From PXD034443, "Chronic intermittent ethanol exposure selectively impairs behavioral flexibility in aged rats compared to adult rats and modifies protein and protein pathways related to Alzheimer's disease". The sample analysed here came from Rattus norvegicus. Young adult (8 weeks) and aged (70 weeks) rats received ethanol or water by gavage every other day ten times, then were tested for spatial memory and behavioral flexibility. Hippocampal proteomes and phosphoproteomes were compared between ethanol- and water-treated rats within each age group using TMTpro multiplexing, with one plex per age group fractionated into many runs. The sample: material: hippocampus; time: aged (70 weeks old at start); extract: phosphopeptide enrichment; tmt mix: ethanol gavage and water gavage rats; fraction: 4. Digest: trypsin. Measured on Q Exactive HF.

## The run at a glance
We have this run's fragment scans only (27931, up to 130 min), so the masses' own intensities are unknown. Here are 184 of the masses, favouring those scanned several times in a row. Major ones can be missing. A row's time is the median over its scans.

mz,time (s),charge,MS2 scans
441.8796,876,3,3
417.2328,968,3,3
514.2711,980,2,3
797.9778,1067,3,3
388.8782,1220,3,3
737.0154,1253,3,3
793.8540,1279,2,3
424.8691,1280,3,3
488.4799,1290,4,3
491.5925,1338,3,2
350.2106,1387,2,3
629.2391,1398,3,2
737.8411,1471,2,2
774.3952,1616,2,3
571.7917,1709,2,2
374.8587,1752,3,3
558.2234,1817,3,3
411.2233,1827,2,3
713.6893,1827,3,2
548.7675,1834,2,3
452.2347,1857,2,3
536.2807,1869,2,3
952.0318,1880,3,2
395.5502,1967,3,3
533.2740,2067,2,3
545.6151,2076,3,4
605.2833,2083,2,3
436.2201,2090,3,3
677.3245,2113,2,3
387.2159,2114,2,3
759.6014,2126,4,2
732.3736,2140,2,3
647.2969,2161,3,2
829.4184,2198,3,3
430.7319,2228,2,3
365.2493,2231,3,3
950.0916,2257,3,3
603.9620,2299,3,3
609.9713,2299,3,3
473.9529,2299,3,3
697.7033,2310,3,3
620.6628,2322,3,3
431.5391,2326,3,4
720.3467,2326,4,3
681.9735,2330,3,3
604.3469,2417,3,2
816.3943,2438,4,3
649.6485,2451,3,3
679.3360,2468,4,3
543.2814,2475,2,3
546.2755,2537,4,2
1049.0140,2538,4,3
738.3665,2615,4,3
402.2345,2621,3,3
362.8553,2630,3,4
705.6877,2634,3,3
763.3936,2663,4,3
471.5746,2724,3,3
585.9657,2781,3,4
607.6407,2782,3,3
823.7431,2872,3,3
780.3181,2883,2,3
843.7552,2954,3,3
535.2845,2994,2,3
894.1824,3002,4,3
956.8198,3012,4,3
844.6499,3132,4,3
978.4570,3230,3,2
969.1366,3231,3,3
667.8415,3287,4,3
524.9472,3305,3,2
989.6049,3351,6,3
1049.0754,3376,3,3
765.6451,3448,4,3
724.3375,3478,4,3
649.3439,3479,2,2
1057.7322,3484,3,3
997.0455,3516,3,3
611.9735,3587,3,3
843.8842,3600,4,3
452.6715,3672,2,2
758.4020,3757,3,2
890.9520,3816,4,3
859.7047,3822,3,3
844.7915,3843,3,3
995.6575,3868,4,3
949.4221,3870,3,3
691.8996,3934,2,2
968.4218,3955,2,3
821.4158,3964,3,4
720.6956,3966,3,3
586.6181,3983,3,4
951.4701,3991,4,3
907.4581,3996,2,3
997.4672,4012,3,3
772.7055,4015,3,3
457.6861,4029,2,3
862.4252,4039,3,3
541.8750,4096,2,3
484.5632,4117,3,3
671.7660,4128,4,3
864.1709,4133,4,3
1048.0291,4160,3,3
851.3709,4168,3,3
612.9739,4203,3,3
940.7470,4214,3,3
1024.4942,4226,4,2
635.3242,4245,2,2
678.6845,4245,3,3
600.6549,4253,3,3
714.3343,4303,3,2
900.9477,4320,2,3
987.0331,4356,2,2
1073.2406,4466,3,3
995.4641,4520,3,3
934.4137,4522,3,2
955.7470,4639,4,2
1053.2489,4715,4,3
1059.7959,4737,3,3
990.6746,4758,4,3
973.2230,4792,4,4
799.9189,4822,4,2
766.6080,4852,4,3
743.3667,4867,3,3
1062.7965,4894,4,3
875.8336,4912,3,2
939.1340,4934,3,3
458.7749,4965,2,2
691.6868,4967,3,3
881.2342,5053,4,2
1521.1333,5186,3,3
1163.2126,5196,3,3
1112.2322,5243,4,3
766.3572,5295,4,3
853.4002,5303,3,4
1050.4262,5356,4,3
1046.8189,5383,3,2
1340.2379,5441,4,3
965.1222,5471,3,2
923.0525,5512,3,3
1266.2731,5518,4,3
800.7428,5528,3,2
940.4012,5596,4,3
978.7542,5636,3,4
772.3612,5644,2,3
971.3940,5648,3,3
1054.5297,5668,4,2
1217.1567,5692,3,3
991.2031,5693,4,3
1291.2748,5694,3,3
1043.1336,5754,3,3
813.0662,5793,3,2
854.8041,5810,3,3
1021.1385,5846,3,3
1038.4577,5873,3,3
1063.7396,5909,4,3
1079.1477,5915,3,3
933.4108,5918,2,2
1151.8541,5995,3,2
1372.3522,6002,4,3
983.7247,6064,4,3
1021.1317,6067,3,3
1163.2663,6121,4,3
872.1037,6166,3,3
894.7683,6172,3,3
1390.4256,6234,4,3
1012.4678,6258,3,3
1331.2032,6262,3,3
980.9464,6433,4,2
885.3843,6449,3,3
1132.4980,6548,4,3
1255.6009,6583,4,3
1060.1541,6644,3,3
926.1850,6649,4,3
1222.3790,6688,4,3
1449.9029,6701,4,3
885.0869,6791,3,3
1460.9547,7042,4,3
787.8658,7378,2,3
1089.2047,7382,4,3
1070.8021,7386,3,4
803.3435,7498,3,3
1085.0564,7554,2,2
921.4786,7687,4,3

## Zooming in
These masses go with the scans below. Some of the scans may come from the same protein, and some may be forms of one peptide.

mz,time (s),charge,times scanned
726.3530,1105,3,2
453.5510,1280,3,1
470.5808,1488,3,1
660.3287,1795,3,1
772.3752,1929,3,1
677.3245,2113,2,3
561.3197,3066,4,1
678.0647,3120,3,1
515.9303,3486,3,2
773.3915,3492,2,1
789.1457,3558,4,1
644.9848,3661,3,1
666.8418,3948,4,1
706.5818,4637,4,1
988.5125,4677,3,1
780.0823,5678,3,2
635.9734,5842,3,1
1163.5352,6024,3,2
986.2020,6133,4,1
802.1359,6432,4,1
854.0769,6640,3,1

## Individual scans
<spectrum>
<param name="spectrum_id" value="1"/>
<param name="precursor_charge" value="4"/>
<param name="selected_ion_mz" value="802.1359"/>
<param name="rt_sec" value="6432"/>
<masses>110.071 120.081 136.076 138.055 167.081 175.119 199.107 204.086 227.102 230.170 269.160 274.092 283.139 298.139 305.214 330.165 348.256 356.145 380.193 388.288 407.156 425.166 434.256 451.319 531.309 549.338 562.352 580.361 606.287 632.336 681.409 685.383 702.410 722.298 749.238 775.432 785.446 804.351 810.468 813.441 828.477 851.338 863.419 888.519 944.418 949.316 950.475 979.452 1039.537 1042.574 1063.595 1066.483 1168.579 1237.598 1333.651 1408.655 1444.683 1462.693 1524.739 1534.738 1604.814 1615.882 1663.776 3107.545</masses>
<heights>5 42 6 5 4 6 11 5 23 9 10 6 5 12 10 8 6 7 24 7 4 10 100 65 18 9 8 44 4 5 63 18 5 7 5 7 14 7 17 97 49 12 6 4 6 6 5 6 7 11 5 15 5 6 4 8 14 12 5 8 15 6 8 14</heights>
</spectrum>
Best hit: [TMTpro]-EPPGQPEES[Phospho]PEAETSTLDVFTEK[TMTpro], probability 0.90
Source protein: Phosphofurin acidic cluster sorting protein 2 (Pacs2, A0A8I6A754)
Assignments:
120.081 Imm-F
199.107 internal-PE-CO
227.102 internal-PE
283.139 internal-PGQ
298.139 internal-PEA
305.214 whole tag
330.165 internal-TLD
356.145 internal-PEE
380.193 internal-PPGQ
434.256 b1
451.319 y1
531.309 b2
562.352 y2-H2O
580.361 y2
606.287 internal-PPGQPE
681.409 y3
685.383 b4
749.238 internal-PEES[Phospho]PE
785.446 a5
810.468 y4-H2O
813.441 b5
828.477 y4
1039.537 b7
1042.574 y6
1168.579 b8
1237.598 b9-H3PO4
1534.738 b12-H3PO4
1663.776 b13-H3PO4

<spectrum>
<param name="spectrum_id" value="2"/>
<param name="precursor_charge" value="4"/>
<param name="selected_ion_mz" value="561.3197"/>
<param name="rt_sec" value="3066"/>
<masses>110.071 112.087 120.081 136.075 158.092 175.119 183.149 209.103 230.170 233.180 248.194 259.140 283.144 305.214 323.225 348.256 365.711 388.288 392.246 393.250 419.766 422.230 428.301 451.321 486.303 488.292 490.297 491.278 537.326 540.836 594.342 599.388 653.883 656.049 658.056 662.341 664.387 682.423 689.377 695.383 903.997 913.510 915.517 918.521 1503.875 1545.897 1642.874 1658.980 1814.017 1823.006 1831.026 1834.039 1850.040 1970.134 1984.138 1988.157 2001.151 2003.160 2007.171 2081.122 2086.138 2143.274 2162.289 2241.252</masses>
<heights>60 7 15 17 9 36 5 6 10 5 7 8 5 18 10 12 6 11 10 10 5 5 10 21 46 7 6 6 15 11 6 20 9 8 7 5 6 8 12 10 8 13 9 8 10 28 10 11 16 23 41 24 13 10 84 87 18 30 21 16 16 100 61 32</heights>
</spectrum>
Best hit: [TMTpro]-K[TMTpro]QASGPERT[Phospho]IPITR, probability 0.90
Source protein: Alpha-crystallin B chain (Cryab, P23928)
Assignments:
112.087 Imm-R-NH3
158.092 y1-NH3
175.119 y1
259.140 y2-NH3
305.214 whole tag
419.766 y7-H3PO4^2
486.303 y4
488.292 b8^3
540.836 b5^2
599.388 y5
653.883 b7^2
682.423 y6-H3PO4
1545.897 b9-H3PO4
1658.980 b10-H3PO4

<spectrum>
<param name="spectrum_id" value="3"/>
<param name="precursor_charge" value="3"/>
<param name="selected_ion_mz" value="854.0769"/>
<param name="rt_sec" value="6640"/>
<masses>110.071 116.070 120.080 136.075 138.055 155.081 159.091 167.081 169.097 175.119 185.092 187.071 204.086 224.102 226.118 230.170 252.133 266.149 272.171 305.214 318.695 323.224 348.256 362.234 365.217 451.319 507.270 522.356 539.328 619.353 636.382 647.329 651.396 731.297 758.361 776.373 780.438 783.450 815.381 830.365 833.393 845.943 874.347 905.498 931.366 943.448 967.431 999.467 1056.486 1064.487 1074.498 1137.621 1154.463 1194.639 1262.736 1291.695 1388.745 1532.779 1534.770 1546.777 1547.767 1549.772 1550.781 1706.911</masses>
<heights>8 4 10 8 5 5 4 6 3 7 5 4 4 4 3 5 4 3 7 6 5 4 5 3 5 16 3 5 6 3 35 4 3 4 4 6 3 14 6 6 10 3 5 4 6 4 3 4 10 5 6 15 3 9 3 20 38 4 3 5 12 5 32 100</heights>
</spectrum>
Best hit: [TMTpro]-GSS[Phospho]EEGPSGPPGPWAFPPAVPR, probability 0.55; or [TMTpro]-GS[Phospho]SEEGPSGPPGPWAFPPAVPR, probability 0.45
These differ only in where the modification sits.
Source protein: Phosphatidylinositol 4,5-bisphosphate 5-phosphatase A (Inpp5j, Q9JMC1)
Assignments for the first candidate:
120.080 Imm-F
155.081 internal-GP
159.091 Imm-W
167.081 internal-PS-H2O
169.097 internal-PA
175.119 y1
185.092 internal-PS
187.071 internal-EG
252.133 internal-GPP
266.149 internal-PPA
272.171 y2
305.214 whole tag
318.695 y6^2
362.234 b1
365.217 internal-PPAV
539.328 y5
619.353 y6-NH3
636.382 y6
647.329 b4-H3PO4
776.373 b5-H3PO4
783.450 y7
833.393 b6-H3PO4
874.347 b5
931.366 b6
1056.486 y20^2
1074.498 b9-H3PO4
1137.621 y10
1154.463 b9-H2O
1194.639 y11
1291.695 y12
1388.745 y13
1532.779 y15

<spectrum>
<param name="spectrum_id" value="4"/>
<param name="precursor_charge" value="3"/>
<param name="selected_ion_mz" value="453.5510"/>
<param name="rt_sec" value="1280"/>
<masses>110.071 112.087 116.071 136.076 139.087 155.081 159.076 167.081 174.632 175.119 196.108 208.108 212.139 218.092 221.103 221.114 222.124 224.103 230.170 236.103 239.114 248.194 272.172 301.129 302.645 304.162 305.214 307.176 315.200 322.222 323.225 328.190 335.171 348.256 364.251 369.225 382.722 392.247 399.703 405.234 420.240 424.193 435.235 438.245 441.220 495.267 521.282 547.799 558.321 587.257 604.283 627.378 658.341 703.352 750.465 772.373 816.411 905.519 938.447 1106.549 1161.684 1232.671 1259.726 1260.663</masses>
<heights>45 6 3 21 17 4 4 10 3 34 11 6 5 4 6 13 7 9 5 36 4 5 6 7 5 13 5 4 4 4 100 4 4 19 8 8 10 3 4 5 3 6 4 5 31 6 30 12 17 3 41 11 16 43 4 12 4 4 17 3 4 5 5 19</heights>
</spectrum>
Best hit: [TMTpro]-SPS[Phospho]VYHER, probability 0.95
Source protein: Aspartate dehydrogenase domain-containing protein (rCG_54248, A6JAP0)
Assignments:
110.071 Imm-H
112.087 Imm-R-NH3
136.076 Imm-Y
175.119 y1
221.114 y3^2
302.645 y4^2
304.162 y2
305.214 whole tag
364.251 a1
392.247 b1
424.193 y3-NH3
441.220 y3
558.321 b3-H3PO4
587.257 y4-NH3
604.283 y4
703.352 y5
772.373 y6-H3PO4

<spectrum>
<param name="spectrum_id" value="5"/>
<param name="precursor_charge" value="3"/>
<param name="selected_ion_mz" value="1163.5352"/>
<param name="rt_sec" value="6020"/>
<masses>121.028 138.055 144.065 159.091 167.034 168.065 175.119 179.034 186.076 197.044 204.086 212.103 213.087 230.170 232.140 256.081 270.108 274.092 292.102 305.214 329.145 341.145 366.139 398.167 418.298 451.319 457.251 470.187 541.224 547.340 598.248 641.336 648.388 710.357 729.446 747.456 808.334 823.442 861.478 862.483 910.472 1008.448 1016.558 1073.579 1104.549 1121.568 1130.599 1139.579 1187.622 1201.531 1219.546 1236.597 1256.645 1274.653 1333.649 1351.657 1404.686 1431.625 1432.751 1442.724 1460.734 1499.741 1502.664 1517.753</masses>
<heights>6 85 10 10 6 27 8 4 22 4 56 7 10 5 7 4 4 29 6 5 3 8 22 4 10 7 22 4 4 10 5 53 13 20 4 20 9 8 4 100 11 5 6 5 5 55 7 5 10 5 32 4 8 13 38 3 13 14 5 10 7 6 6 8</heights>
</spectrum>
Best hit: [TMTpro]-LETVDPGGGGSWGPDQEAPDPNSLS[Phospho]PSPQGR, probability 0.98
Source protein: Phosphatidylinositol 4,5-bisphosphate 5-phosphatase A (Inpp5j, Q9JMC1)
Assignments:
159.091 Imm-W
175.119 y1
212.103 internal-PN
213.087 internal-DP
232.140 y2
270.108 internal-DPG
305.214 whole tag
329.145 internal-QEA
341.145 internal-PDQ
398.167 internal-GPDQ
418.298 b1
457.251 y4
470.187 internal-PDQE
541.224 internal-PDQEA
547.340 b2
641.336 y6
648.388 b3
710.357 y7-H3PO4
729.446 b4-H2O
747.456 b4
808.334 y7
823.442 y8-H3PO4
862.483 b5
910.472 y9-H3PO4
1008.448 y9
1016.558 b7
1073.579 b8
1121.568 y11-H3PO4
1130.599 b9
1187.622 b10
1201.531 y11-H2O
1219.546 y11
1236.597 y12-H3PO4
1256.645 b11-H2O
1274.653 b11
1333.649 y13-H3PO4
1404.686 y14-H3PO4
1431.625 y13
1442.724 b12-H2O
1460.734 b12
1499.741 b13-H2O
1502.664 y14
1517.753 b13

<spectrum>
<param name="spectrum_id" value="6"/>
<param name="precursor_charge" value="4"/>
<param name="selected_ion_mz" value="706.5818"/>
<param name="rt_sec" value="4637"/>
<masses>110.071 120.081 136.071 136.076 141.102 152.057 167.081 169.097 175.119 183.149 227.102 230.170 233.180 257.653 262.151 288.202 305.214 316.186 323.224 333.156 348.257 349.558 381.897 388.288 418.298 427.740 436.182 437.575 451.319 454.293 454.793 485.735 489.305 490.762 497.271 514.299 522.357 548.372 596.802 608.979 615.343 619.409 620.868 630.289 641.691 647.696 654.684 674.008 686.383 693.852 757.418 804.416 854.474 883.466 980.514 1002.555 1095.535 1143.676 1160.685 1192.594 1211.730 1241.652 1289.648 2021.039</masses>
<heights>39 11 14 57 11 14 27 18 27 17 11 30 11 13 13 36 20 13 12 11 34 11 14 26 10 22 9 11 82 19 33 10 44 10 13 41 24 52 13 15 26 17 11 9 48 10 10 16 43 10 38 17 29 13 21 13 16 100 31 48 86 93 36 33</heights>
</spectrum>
Best hit: [TMTpro]-GNK[TMTpro]S[Phospho]PS[Phospho]PPPDGS[Phospho]PAATPEIR, probability 0.98
Source protein: Myc box-dependent-interacting protein 1 (Bin1, O08839)
Assignments:
175.119 y1
257.653 y4^2
288.202 y2
305.214 whole tag
427.740 y8^2
454.793 b3^2
489.305 b4-H3PO4^2
490.762 y10-H3PO4^2
497.271 y4-NH3
514.299 y4
596.802 y12-H3PO4^2
615.343 y5
686.383 y6
693.852 y14-H3PO4^2
757.418 y7
854.474 y8
980.514 y10-H3PO4
1095.535 y11-H3PO4
1192.594 y12-H3PO4
1241.652 b6-H3PO4
1289.648 y13-H3PO4

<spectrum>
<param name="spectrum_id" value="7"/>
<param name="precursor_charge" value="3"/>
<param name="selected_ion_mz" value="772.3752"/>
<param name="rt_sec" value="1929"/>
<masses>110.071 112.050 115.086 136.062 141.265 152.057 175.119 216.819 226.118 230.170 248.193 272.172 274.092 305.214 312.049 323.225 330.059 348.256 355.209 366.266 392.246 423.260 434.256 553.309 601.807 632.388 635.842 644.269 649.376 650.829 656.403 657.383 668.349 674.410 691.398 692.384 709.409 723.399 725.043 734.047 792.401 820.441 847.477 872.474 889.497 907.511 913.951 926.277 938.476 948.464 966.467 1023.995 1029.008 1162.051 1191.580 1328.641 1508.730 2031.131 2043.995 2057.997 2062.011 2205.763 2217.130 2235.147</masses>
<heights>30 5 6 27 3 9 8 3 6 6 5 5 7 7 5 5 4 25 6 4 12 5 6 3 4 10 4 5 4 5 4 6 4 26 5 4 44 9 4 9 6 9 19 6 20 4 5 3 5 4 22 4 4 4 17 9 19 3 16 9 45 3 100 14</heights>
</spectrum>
Best hit: [TMTpro]-SPSSESSPQHPT[Phospho]PPSRPR, probability 0.90
Source protein: Dual specificity mitogen-activated protein kinase kinase 7 (Map2k7, Q4KSH7)
Assignments:
110.071 Imm-H
175.119 y1
272.172 y2
305.214 whole tag
355.209 y6^2
392.246 b1
691.398 y6-H2O
692.384 y6-NH3
709.409 y6
792.401 b5
889.497 y8-H3PO4
938.476 a7
948.464 b7-H2O
966.467 b7
1191.580 b9
1328.641 b10
1508.730 b12-H3PO4

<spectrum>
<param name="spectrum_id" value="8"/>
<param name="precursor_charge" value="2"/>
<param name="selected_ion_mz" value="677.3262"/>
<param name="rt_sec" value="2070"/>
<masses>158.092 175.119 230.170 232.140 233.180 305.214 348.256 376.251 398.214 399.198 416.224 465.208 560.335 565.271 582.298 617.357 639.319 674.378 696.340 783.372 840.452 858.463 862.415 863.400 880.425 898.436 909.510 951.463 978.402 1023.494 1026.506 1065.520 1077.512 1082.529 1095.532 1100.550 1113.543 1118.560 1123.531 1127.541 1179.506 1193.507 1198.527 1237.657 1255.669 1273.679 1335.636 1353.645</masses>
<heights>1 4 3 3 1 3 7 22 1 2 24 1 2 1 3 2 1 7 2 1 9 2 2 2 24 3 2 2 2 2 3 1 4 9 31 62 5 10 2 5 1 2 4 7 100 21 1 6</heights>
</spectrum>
Best hit: [TMTpro]-APSGGPS[Phospho]PSGR, probability 0.98
Source protein: Phosphatidylinositol 4,5-bisphosphate 5-phosphatase A (Inpp5j, Q9JMC1)
Assignments:
158.092 y1-NH3
175.119 y1
232.140 y2
305.214 whole tag
348.256 a1
376.251 b1
398.214 y4-H2O
399.198 y4-NH3
416.224 y4
560.335 b3
582.298 y6-H3PO4
617.357 b4
639.319 y7-H3PO4
674.378 b5
696.340 y8-H3PO4
783.372 y9-H3PO4
840.452 b7-H3PO4
880.425 y10-H3PO4
978.402 y10
1353.645 precursor

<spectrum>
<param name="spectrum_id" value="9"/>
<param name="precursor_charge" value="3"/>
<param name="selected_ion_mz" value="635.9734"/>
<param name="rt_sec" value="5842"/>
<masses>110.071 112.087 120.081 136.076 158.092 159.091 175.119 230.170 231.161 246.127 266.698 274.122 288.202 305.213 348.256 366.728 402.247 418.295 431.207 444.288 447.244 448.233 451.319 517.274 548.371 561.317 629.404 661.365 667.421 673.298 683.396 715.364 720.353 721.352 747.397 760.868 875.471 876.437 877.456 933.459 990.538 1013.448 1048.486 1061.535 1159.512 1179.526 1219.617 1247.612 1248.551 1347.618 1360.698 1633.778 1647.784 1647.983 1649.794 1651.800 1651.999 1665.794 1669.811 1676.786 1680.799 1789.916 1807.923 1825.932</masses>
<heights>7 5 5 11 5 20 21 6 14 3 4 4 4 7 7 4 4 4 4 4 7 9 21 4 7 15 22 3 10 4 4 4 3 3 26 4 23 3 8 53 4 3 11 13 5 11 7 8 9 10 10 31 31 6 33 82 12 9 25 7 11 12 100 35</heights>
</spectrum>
Best hit: [TMTpro]-DQAQERYS[Phospho]QQLR, probability 0.30; or [TMTpro]-DQAQERY[Phospho]SQQLR, probability 0.15
These differ only in where the modification sits.
Source protein: Dystonin (Dst, A0A8I6B4H4), if the peptide is right
Assignments for the first candidate:
112.087 Imm-R-NH3
136.076 Imm-Y
158.092 y1-NH3
175.119 y1
288.202 y2
305.213 whole tag
747.397 b4
760.868 b10-H3PO4^2
876.437 b5
1013.448 y7-NH3

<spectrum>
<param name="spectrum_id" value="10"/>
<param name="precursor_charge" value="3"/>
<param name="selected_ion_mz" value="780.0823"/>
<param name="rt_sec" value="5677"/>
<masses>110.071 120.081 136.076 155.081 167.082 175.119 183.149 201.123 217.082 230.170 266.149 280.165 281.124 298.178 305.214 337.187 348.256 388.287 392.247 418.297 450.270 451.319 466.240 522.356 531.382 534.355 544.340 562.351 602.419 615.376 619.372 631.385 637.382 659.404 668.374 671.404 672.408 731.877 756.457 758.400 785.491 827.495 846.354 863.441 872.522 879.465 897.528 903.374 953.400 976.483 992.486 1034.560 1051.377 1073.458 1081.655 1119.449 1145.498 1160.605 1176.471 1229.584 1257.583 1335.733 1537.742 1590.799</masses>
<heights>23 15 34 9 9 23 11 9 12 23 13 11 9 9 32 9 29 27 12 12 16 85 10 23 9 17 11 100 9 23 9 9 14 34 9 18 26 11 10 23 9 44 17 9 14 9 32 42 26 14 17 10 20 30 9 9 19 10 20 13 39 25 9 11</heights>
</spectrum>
Best hit: [TMTpro]-RS[Phospho]TGDGDALPLSLGYK[TMTpro], probability 0.50; or [TMTpro]-RST[Phospho]GDGDALPLSLGYK[TMTpro], probability 0.40
These differ only in where the modification sits.
Source protein: Diphosphomevalonate decarboxylase (Mvd, Q62967)
Assignments for the first candidate:
136.076 Imm-Y
305.214 whole tag
451.319 y1
631.385 b3-H3PO4
671.404 y3
1073.458 b7
1081.655 y7
1229.584 a9
1257.583 b9

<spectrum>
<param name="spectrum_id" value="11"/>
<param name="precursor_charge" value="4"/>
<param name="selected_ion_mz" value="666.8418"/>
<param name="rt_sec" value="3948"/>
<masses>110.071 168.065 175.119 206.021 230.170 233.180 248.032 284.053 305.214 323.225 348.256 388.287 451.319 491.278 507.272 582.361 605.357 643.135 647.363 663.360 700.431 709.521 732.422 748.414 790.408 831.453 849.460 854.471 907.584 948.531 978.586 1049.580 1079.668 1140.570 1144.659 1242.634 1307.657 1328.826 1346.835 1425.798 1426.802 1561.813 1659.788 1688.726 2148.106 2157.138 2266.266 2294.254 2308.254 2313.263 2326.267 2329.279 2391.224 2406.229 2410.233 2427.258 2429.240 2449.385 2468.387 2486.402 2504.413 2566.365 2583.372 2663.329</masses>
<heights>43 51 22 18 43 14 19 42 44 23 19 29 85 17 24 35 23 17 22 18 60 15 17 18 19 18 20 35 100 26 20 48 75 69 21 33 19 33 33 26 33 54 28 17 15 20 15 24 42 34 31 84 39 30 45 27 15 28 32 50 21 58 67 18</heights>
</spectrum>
Best hit: no confident match

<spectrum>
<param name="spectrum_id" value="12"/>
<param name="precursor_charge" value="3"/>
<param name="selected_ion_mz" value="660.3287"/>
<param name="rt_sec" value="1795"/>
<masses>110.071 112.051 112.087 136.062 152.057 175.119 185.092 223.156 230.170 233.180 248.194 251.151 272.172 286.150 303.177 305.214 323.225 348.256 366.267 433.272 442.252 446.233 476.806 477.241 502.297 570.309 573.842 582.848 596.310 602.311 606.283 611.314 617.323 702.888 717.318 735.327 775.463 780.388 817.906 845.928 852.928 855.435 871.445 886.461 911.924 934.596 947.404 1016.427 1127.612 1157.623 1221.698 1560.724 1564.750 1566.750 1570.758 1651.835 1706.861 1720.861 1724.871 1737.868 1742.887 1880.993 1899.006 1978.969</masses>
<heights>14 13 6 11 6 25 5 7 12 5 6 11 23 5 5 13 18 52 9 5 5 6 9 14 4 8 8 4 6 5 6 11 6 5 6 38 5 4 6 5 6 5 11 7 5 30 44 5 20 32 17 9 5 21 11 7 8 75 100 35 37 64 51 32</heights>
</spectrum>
Best hit: [TMTpro]-QK[TMTpro]S[Phospho]PDEESSQR, probability 0.99
Source protein: Phosphofurin acidic cluster sorting protein 2 (Pacs2, A0A8I6A754)
Assignments:
112.087 Imm-R-NH3
175.119 y1
286.150 y2-NH3
303.177 y2
305.214 whole tag
433.272 b1
477.241 y4
573.842 b5-H3PO4^2
606.283 y5
702.888 b7-H3PO4^2
717.318 y6-H2O
735.327 y6
934.596 b3-H3PO4
947.404 y8
1016.427 y9-H3PO4
1978.969 precursor

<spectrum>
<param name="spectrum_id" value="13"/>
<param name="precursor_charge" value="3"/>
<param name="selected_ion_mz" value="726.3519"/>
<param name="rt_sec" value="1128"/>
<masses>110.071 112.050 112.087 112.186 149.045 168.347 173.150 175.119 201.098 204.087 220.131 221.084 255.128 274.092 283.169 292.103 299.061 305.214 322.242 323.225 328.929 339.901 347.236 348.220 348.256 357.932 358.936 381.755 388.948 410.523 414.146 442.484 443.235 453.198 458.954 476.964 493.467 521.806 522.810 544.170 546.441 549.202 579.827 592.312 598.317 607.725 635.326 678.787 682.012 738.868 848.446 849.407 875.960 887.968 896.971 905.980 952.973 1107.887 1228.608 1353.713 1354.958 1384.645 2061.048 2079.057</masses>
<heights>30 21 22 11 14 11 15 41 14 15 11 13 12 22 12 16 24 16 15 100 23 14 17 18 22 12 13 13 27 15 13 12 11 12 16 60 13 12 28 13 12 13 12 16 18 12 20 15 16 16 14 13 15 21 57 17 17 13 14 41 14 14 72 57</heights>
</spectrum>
Best hit: not identified

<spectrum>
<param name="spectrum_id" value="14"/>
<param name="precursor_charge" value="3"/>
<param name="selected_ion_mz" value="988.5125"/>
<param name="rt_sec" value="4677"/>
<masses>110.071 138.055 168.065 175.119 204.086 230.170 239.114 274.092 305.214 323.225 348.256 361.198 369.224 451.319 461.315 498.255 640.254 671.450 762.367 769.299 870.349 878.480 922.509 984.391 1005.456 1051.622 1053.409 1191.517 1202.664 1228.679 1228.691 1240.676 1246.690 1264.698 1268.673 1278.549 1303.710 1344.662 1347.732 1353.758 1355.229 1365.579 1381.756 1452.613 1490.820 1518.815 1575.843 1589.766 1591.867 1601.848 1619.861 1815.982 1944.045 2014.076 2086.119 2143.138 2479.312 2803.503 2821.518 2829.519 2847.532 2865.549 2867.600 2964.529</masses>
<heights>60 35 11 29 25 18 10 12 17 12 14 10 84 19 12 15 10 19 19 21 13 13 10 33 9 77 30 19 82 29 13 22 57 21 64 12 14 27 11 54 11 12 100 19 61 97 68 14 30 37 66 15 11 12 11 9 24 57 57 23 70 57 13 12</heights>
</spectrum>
Best hit: [TMTpro]-RPIPPADGC[Carbamidomethyl]LHTPVQAAGLATS[Phospho]PPR, probability 0.90; or [TMTpro]-RPIPPADGC[Carbamidomethyl]LHTPVQAAGLAT[Phospho]SPPR, probability 0.05
These differ only in where the modification sits.
Source protein: Phosphatidylinositol 4,5-bisphosphate 5-phosphatase A (Inpp5j, Q9JMC1)
Assignments for the first candidate:
110.071 Imm-H
175.119 y1
239.114 internal-HT
305.214 whole tag
369.224 y3
461.315 b1
671.450 b3
922.509 y10-H3PO4
1005.456 y19-H2O^2
1051.622 b7
1240.676 a9
1246.690 y13-H3PO4
1268.673 b9
1344.662 y13
1347.732 y14-H3PO4
1353.758 a10
1381.756 b10
1490.820 a11
1518.815 b11
1591.867 a12
1601.848 b12-H2O
1619.861 b12
1815.982 b14
1944.045 b15
2086.119 b17
2143.138 b18

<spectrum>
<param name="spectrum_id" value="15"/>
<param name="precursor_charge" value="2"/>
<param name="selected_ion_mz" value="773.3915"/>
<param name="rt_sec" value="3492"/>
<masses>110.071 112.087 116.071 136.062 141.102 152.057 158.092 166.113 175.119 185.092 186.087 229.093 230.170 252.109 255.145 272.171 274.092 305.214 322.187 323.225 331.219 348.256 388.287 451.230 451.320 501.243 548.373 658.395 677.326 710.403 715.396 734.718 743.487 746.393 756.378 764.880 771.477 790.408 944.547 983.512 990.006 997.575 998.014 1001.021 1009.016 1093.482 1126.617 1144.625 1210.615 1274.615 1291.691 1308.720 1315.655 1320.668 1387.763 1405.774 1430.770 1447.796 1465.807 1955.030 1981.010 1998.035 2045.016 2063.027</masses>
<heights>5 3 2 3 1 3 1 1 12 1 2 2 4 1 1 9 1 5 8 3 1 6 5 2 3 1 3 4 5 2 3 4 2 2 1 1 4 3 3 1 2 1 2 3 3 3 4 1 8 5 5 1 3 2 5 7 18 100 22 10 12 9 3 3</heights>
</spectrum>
Best hit: [TMTpro]-RQS[Phospho]IPEEFR, probability 0.90
Source protein: Glutamate receptor-interacting protein 2 (Grip2, Q9WTW1)
Assignments:
112.087 Imm-R-NH3
158.092 y1-NH3
175.119 y1
305.214 whole tag
322.187 y2
451.230 y3
658.395 b3-H3PO4
677.326 y5
756.378 b3
764.880 precursor-NH3^2
771.477 b4-H3PO4
790.408 y6
997.575 b6-H3PO4
1126.617 b7-H3PO4

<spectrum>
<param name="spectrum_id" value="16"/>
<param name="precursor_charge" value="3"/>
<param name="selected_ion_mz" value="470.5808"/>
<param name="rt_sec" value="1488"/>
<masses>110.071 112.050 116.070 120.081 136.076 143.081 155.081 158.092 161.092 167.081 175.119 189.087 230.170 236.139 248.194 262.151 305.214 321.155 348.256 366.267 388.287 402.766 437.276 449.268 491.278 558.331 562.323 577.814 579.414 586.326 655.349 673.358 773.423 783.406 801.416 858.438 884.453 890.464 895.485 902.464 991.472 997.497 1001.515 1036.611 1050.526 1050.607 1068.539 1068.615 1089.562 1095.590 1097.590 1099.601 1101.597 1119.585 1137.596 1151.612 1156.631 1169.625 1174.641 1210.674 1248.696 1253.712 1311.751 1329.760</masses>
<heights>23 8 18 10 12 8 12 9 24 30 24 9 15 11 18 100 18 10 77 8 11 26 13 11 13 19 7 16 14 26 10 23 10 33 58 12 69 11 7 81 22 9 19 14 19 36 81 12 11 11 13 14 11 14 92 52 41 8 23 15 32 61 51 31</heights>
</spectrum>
Best hit: no reliable match

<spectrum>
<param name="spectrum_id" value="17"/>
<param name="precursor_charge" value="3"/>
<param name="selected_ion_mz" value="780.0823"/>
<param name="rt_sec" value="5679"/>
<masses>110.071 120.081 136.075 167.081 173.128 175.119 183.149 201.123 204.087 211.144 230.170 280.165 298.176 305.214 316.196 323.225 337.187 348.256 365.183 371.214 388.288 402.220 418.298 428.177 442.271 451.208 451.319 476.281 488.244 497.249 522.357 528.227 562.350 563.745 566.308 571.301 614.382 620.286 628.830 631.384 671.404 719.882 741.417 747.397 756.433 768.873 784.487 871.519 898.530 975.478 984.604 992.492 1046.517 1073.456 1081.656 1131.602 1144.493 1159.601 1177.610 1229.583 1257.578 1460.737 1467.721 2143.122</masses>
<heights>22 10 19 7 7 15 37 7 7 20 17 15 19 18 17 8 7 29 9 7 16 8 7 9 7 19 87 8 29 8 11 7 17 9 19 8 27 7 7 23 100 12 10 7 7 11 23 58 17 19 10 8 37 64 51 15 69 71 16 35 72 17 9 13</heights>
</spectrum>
Best hit: [TMTpro]-RS[Phospho]TGDGDALPLSLGYK[TMTpro], probability 0.55; or [TMTpro]-RST[Phospho]GDGDALPLSLGYK[TMTpro], probability 0.40
These differ only in where the modification sits.
Source protein: Diphosphomevalonate decarboxylase (Mvd, Q62967)
Assignments for the first candidate:
136.075 Imm-Y
173.128 internal-LS-CO
183.149 internal-LP-CO
201.123 internal-LS
211.144 internal-LP
280.165 internal-PLS-H2O
298.176 internal-PLS
305.214 whole tag
316.196 b3-H3PO4^2
365.183 b3^2
402.220 b5-H3PO4^2
451.208 b5^2
451.319 y1
488.244 b7-H3PO4^2
528.227 b7-H2O^2
563.745 b8-H2O^2
614.382 y2
620.286 b9-H2O^2
628.830 b10-H3PO4^2
631.384 b3-H3PO4
671.404 y3
768.873 b12-H2O^2
784.487 y4
871.519 y5
975.478 b7-H3PO4
984.604 y6
1046.517 b8-H3PO4
1073.456 b7
1081.656 y7
1144.493 b8
1159.601 b9-H3PO4
1229.583 a9
1257.578 b9
1467.721 b11

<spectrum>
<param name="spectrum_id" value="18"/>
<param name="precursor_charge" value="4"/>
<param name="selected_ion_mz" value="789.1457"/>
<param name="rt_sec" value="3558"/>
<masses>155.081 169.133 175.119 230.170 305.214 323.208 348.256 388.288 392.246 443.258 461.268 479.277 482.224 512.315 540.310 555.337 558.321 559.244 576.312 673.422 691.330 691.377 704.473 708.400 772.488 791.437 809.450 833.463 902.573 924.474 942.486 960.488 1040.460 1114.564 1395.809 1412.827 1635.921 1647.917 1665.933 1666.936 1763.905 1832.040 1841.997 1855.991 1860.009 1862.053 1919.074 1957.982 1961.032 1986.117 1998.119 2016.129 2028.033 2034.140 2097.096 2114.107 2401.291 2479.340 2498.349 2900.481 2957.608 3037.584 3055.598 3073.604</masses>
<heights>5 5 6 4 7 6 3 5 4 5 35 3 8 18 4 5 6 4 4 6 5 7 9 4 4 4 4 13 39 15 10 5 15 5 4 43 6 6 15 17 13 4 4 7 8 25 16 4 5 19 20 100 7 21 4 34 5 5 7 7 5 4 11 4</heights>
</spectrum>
Best hit: [TMTpro]-SS[Phospho]PPATDPGPVPSS[Phospho]PRQEPPTK[TMTpro]R, probability 0.80; or [TMTpro]-SS[Phospho]PPATDPGPVPS[Phospho]SPRQEPPTK[TMTpro]R, probability 0.05
These differ only in where the modification sits.
Source protein: UBX domain-containing protein 1 (Ubxn1, Q499N6)
Assignments for the first candidate:
155.081 internal-PG
175.119 y1
305.214 whole tag
392.246 b1
461.268 b2-H3PO4
482.224 internal-PPATD
558.321 b3-H3PO4
559.244 b2
691.330 y22^4
833.463 y12-H3PO4^2
902.573 y5
942.486 b7-H3PO4
1040.460 b7
1395.809 y9-NH3
1412.827 y9
1665.933 y12-H3PO4
1666.936 y12-H3PO4 iso1
1763.905 y12
1862.053 y14-H3PO4
1919.074 y15-H3PO4
2016.129 y16-H3PO4
2097.096 y16-NH3
2114.107 y16

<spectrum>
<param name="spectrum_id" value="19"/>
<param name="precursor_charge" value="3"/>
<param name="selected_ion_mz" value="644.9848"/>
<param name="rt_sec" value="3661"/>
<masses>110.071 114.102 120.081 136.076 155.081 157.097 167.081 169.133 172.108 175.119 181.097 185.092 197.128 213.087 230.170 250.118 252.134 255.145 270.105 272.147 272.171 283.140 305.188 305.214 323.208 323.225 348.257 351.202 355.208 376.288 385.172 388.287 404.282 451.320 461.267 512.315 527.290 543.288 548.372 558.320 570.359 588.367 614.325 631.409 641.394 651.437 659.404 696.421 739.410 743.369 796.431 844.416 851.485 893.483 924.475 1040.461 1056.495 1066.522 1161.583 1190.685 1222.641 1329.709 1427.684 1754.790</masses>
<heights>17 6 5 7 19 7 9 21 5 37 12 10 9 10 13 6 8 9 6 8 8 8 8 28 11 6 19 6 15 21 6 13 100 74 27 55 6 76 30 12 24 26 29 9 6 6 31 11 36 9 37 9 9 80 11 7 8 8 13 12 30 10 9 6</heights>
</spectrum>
Best hit: [TMTpro]-SS[Phospho]PPATDPGPVPSSPR, probability 0.85; or [TMTpro]-S[Phospho]SPPATDPGPVPSSPR, probability 0.10
These differ only in where the modification sits.
Source protein: UBX domain-containing protein 1 (Ubxn1, Q499N6)
Assignments for the first candidate:
175.119 y1
252.134 internal-PGP
255.145 y2-NH3
272.147 y5^2
272.171 y2
305.214 whole tag
351.202 internal-PGPV
385.172 internal-PATD
461.267 b2-H3PO4
543.288 y5
558.320 b3-H3PO4
739.410 y7
796.431 y8
893.483 y9
1040.461 b7

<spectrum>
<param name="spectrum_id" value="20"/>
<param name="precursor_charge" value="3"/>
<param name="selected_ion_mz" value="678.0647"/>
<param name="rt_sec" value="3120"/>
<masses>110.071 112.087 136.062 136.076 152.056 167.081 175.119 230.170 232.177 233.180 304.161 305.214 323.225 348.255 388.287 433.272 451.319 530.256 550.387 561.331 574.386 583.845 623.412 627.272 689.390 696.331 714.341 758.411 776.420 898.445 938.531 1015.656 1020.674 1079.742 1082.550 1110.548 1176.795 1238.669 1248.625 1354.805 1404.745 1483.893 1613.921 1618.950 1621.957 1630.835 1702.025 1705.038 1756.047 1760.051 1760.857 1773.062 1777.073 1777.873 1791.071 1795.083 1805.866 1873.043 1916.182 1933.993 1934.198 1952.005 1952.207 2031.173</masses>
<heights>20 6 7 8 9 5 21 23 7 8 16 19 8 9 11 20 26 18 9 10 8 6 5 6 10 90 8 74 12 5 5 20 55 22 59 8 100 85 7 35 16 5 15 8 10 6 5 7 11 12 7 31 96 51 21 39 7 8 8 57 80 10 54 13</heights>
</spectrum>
Best hit: [TMTpro]-QQQS[Phospho]PPK[TMTpro]VK[TMTpro], probability 0.99
Source protein: Helicase with zinc finger (Helz, A0A8I6AMR5)
Assignments:
305.214 whole tag
433.272 b1
451.319 y1
550.387 y2
561.331 b2
623.412 y6-H3PO4^2
689.390 b3
758.411 b4-H3PO4
1079.742 y4
1176.795 y5
1483.893 b8-H3PO4

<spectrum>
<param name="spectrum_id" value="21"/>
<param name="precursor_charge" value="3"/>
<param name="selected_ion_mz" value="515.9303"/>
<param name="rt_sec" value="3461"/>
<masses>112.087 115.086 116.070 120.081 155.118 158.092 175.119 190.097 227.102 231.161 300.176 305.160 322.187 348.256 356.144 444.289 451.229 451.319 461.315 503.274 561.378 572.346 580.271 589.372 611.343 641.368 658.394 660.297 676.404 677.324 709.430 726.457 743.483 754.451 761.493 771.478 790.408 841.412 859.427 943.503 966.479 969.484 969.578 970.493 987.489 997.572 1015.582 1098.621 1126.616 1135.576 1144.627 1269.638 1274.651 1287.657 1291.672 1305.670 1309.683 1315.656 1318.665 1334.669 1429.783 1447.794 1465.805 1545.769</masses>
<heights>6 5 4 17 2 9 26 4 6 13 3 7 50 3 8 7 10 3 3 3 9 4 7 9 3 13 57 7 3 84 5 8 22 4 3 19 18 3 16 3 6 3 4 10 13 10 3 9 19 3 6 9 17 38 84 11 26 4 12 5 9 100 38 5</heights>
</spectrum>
The same neutral mass as scan 15, at another charge. The peaks in common include that scan's y1, y2, y3, y5 and y6.
Best hit: [TMTpro]-RQS[Phospho]IPEEFR, probability 0.99
Source protein: Glutamate receptor-interacting protein 2 (Grip2, Q9WTW1)
Assignments:
112.087 Imm-R-NH3
120.081 Imm-F
158.092 y1-NH3
175.119 y1
227.102 internal-PE
231.161 b1^2
305.160 y2-NH3
322.187 y2
356.144 internal-PEE
451.229 y3
461.315 b1
561.378 a2
572.346 b2-NH3
580.271 y4
589.372 b2
658.394 b3-H3PO4
660.297 y5-NH3
677.324 y5
771.478 b4-H3PO4
790.408 y6
859.427 y7-H3PO4
987.489 y8-H3PO4
997.572 b6-H3PO4
1126.616 b7-H3PO4
1545.769 precursor

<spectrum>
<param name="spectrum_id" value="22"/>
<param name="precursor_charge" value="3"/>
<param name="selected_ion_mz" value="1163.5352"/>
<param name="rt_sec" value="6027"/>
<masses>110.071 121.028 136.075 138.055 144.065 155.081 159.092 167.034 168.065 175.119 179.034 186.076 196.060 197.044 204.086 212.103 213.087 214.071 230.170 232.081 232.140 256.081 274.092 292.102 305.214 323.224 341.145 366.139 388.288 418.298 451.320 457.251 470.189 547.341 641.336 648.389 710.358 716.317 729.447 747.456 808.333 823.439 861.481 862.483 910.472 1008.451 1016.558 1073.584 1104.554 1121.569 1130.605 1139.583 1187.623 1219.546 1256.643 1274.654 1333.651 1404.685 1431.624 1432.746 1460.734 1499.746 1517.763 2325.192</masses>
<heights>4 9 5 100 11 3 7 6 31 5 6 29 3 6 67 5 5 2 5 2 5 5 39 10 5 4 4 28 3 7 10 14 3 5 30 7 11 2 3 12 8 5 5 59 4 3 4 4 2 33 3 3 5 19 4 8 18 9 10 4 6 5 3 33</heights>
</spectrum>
Same precursor as scan 5 and at about the same time. Recurring here: scan 5's y1, y2, y4, y6, y7, y9, y11 and y13.
Best hit: [TMTpro]-LETVDPGGGGSWGPDQEAPDPNSLS[Phospho]PSPQGR, probability 0.98
Source protein: Phosphatidylinositol 4,5-bisphosphate 5-phosphatase A (Inpp5j, Q9JMC1)
Assignments:
155.081 internal-PG
159.092 Imm-W
175.119 y1
212.103 internal-PN
213.087 internal-DP
232.140 y2
305.214 whole tag
341.145 internal-PDQ
418.298 b1
457.251 y4
470.189 internal-PDQE
547.341 b2
641.336 y6
648.389 b3
710.358 y7-H3PO4
716.317 y13^2
729.447 b4-H2O
747.456 b4
808.333 y7
823.439 y8-H3PO4
862.483 b5
910.472 y9-H3PO4
1008.451 y9
1016.558 b7
1073.584 b8
1121.569 y11-H3PO4
1130.605 b9
1187.623 b10
1219.546 y11
1256.643 b11-H2O
1274.654 b11
1333.651 y13-H3PO4
1404.685 y14-H3PO4
1431.624 y13
1432.746 a12
1460.734 b12
1499.746 b13-H2O
1517.763 b13

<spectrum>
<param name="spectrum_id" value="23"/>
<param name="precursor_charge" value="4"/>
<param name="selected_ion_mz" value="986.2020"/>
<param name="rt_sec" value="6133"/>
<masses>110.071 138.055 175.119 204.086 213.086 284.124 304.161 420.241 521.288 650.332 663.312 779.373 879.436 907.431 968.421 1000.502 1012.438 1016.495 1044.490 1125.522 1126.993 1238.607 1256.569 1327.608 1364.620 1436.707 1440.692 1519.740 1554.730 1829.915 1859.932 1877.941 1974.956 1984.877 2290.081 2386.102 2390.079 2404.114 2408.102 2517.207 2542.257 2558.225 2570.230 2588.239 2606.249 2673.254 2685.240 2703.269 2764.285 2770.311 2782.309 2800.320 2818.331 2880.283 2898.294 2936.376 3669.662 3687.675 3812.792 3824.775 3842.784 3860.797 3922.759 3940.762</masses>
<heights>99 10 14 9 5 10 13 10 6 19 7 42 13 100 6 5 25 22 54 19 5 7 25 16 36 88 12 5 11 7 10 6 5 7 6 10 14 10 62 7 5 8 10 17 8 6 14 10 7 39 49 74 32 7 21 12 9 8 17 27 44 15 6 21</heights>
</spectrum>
Best hit: [TMTpro]-DTEEQHPDALNWEDRPST[Phospho]PTILGYEVMEER, probability 0.85; or [TMTpro]-DTEEQHPDALNWEDRPS[Phospho]TPTILGYEVMEER, probability 0.15
These differ only in where the modification sits.
Source protein: Sorting nexin-16 (Snx16, P57769)
Assignments for the first candidate:
110.071 Imm-H
175.119 y1
213.086 internal-PD
284.124 internal-PDA
304.161 y2
420.241 b1
521.288 b2
650.332 b3
663.312 y5
779.373 b4
879.436 a5
907.431 b5
1012.438 y8
1016.495 a6
1044.490 b6
1125.522 y9
1238.607 y10
1256.569 b8
1327.608 b9
1436.707 y12
1440.692 b10
1519.740 y13-H3PO4
1554.730 b11
1859.932 y16-H3PO4
1974.956 y17-H3PO4
1984.877 b14
2290.081 y19-H3PO4
2404.114 y20-H3PO4
2408.102 b18-H3PO4
2517.207 y21-H3PO4
2588.239 y22-H3PO4
2703.269 y23-H3PO4
2800.320 y24-H3PO4
2880.283 y24-H2O
2898.294 y24
3669.662 b29-H3PO4

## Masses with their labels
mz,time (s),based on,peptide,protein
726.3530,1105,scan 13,unknown,-
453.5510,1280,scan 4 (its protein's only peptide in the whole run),[TMTpro]-SPS[Phospho]VYHER,Aspartate dehydrogenase domain-containing protein (A6JAP0) (rests on one peptide)
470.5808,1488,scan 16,unknown,-
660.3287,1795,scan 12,[TMTpro]-QK[TMTpro]S[Phospho]PDEESSQR,Pacs2
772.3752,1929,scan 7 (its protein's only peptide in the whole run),[TMTpro]-SPSSESSPQHPT[Phospho]PPSRPR,Map2k7 (rests on one peptide)
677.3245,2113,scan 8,[TMTpro]-APSGGPS[Phospho]PSGR,Inpp5j
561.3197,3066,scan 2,[TMTpro]-K[TMTpro]QASGPERT[Phospho]IPITR,Cryab
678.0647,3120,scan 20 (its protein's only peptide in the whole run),[TMTpro]-QQQS[Phospho]PPK[TMTpro]VK[TMTpro],Helz (rests on one peptide)
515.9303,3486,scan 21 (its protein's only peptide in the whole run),[TMTpro]-RQS[Phospho]IPEEFR,Grip2 (rests on one peptide)
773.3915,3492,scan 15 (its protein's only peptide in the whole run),[TMTpro]-RQS[Phospho]IPEEFR,Grip2 (rests on one peptide)
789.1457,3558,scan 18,[TMTpro]-SS[Phospho]PPATDPGPVPSS[Phospho]PRQEPPTK[TMTpro]R (site uncertain),Ubxn1
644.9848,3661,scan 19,[TMTpro]-SS[Phospho]PPATDPGPVPSSPR (site uncertain),Ubxn1
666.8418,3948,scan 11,unknown,-
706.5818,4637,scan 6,[TMTpro]-GNK[TMTpro]S[Phospho]PS[Phospho]PPPDGS[Phospho]PAATPEIR,Bin1
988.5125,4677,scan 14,[TMTpro]-RPIPPADGC[Carbamidomethyl]LHTPVQAAGLATS[Phospho]PPR (site uncertain),Inpp5j
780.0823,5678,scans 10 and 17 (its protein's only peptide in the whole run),[TMTpro]-RS[Phospho]TGDGDALPLSLGYK[TMTpro] (site uncertain),Mvd (rests on one peptide)
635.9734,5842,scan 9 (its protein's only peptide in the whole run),[TMTpro]-DQAQERYS[Phospho]QQLR (only a guess),"Dst, if the peptide is right (rests on one peptide)"
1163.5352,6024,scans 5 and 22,[TMTpro]-LETVDPGGGGSWGPDQEAPDPNSLS[Phospho]PSPQGR,Inpp5j
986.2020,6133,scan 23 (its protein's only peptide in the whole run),[TMTpro]-DTEEQHPDALNWEDRPST[Phospho]PTILGYEVMEER (site uncertain),Snx16 (rests on one peptide)
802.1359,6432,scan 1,[TMTpro]-EPPGQPEES[Phospho]PEAETSTLDVFTEK[TMTpro],Pacs2
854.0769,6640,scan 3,[TMTpro]-GSS[Phospho]EEGPSGPPGPWAFPPAVPR (site uncertain),Inpp5j

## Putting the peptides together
- Scans 1 and 12: 2 peptides of Phosphofurin acidic cluster sorting protein 2 (Pacs2, A0A8I6A754). These scans cover residues 352-374 and 631-641 of its 861 residues.
- Scans 3, 5, 8, 14 and 22: 4 peptides of Phosphatidylinositol 4,5-bisphosphate 5-phosphatase A (Inpp5j, Q9JMC1). These scans cover residues 245-269, 683-693, 930-951 and 961-991 of its 1001 residues.
- Scans 18 and 19: 2 peptides of UBX domain-containing protein 1 (Ubxn1, Q499N6). These scans cover residues 187-209 of its 297 residues.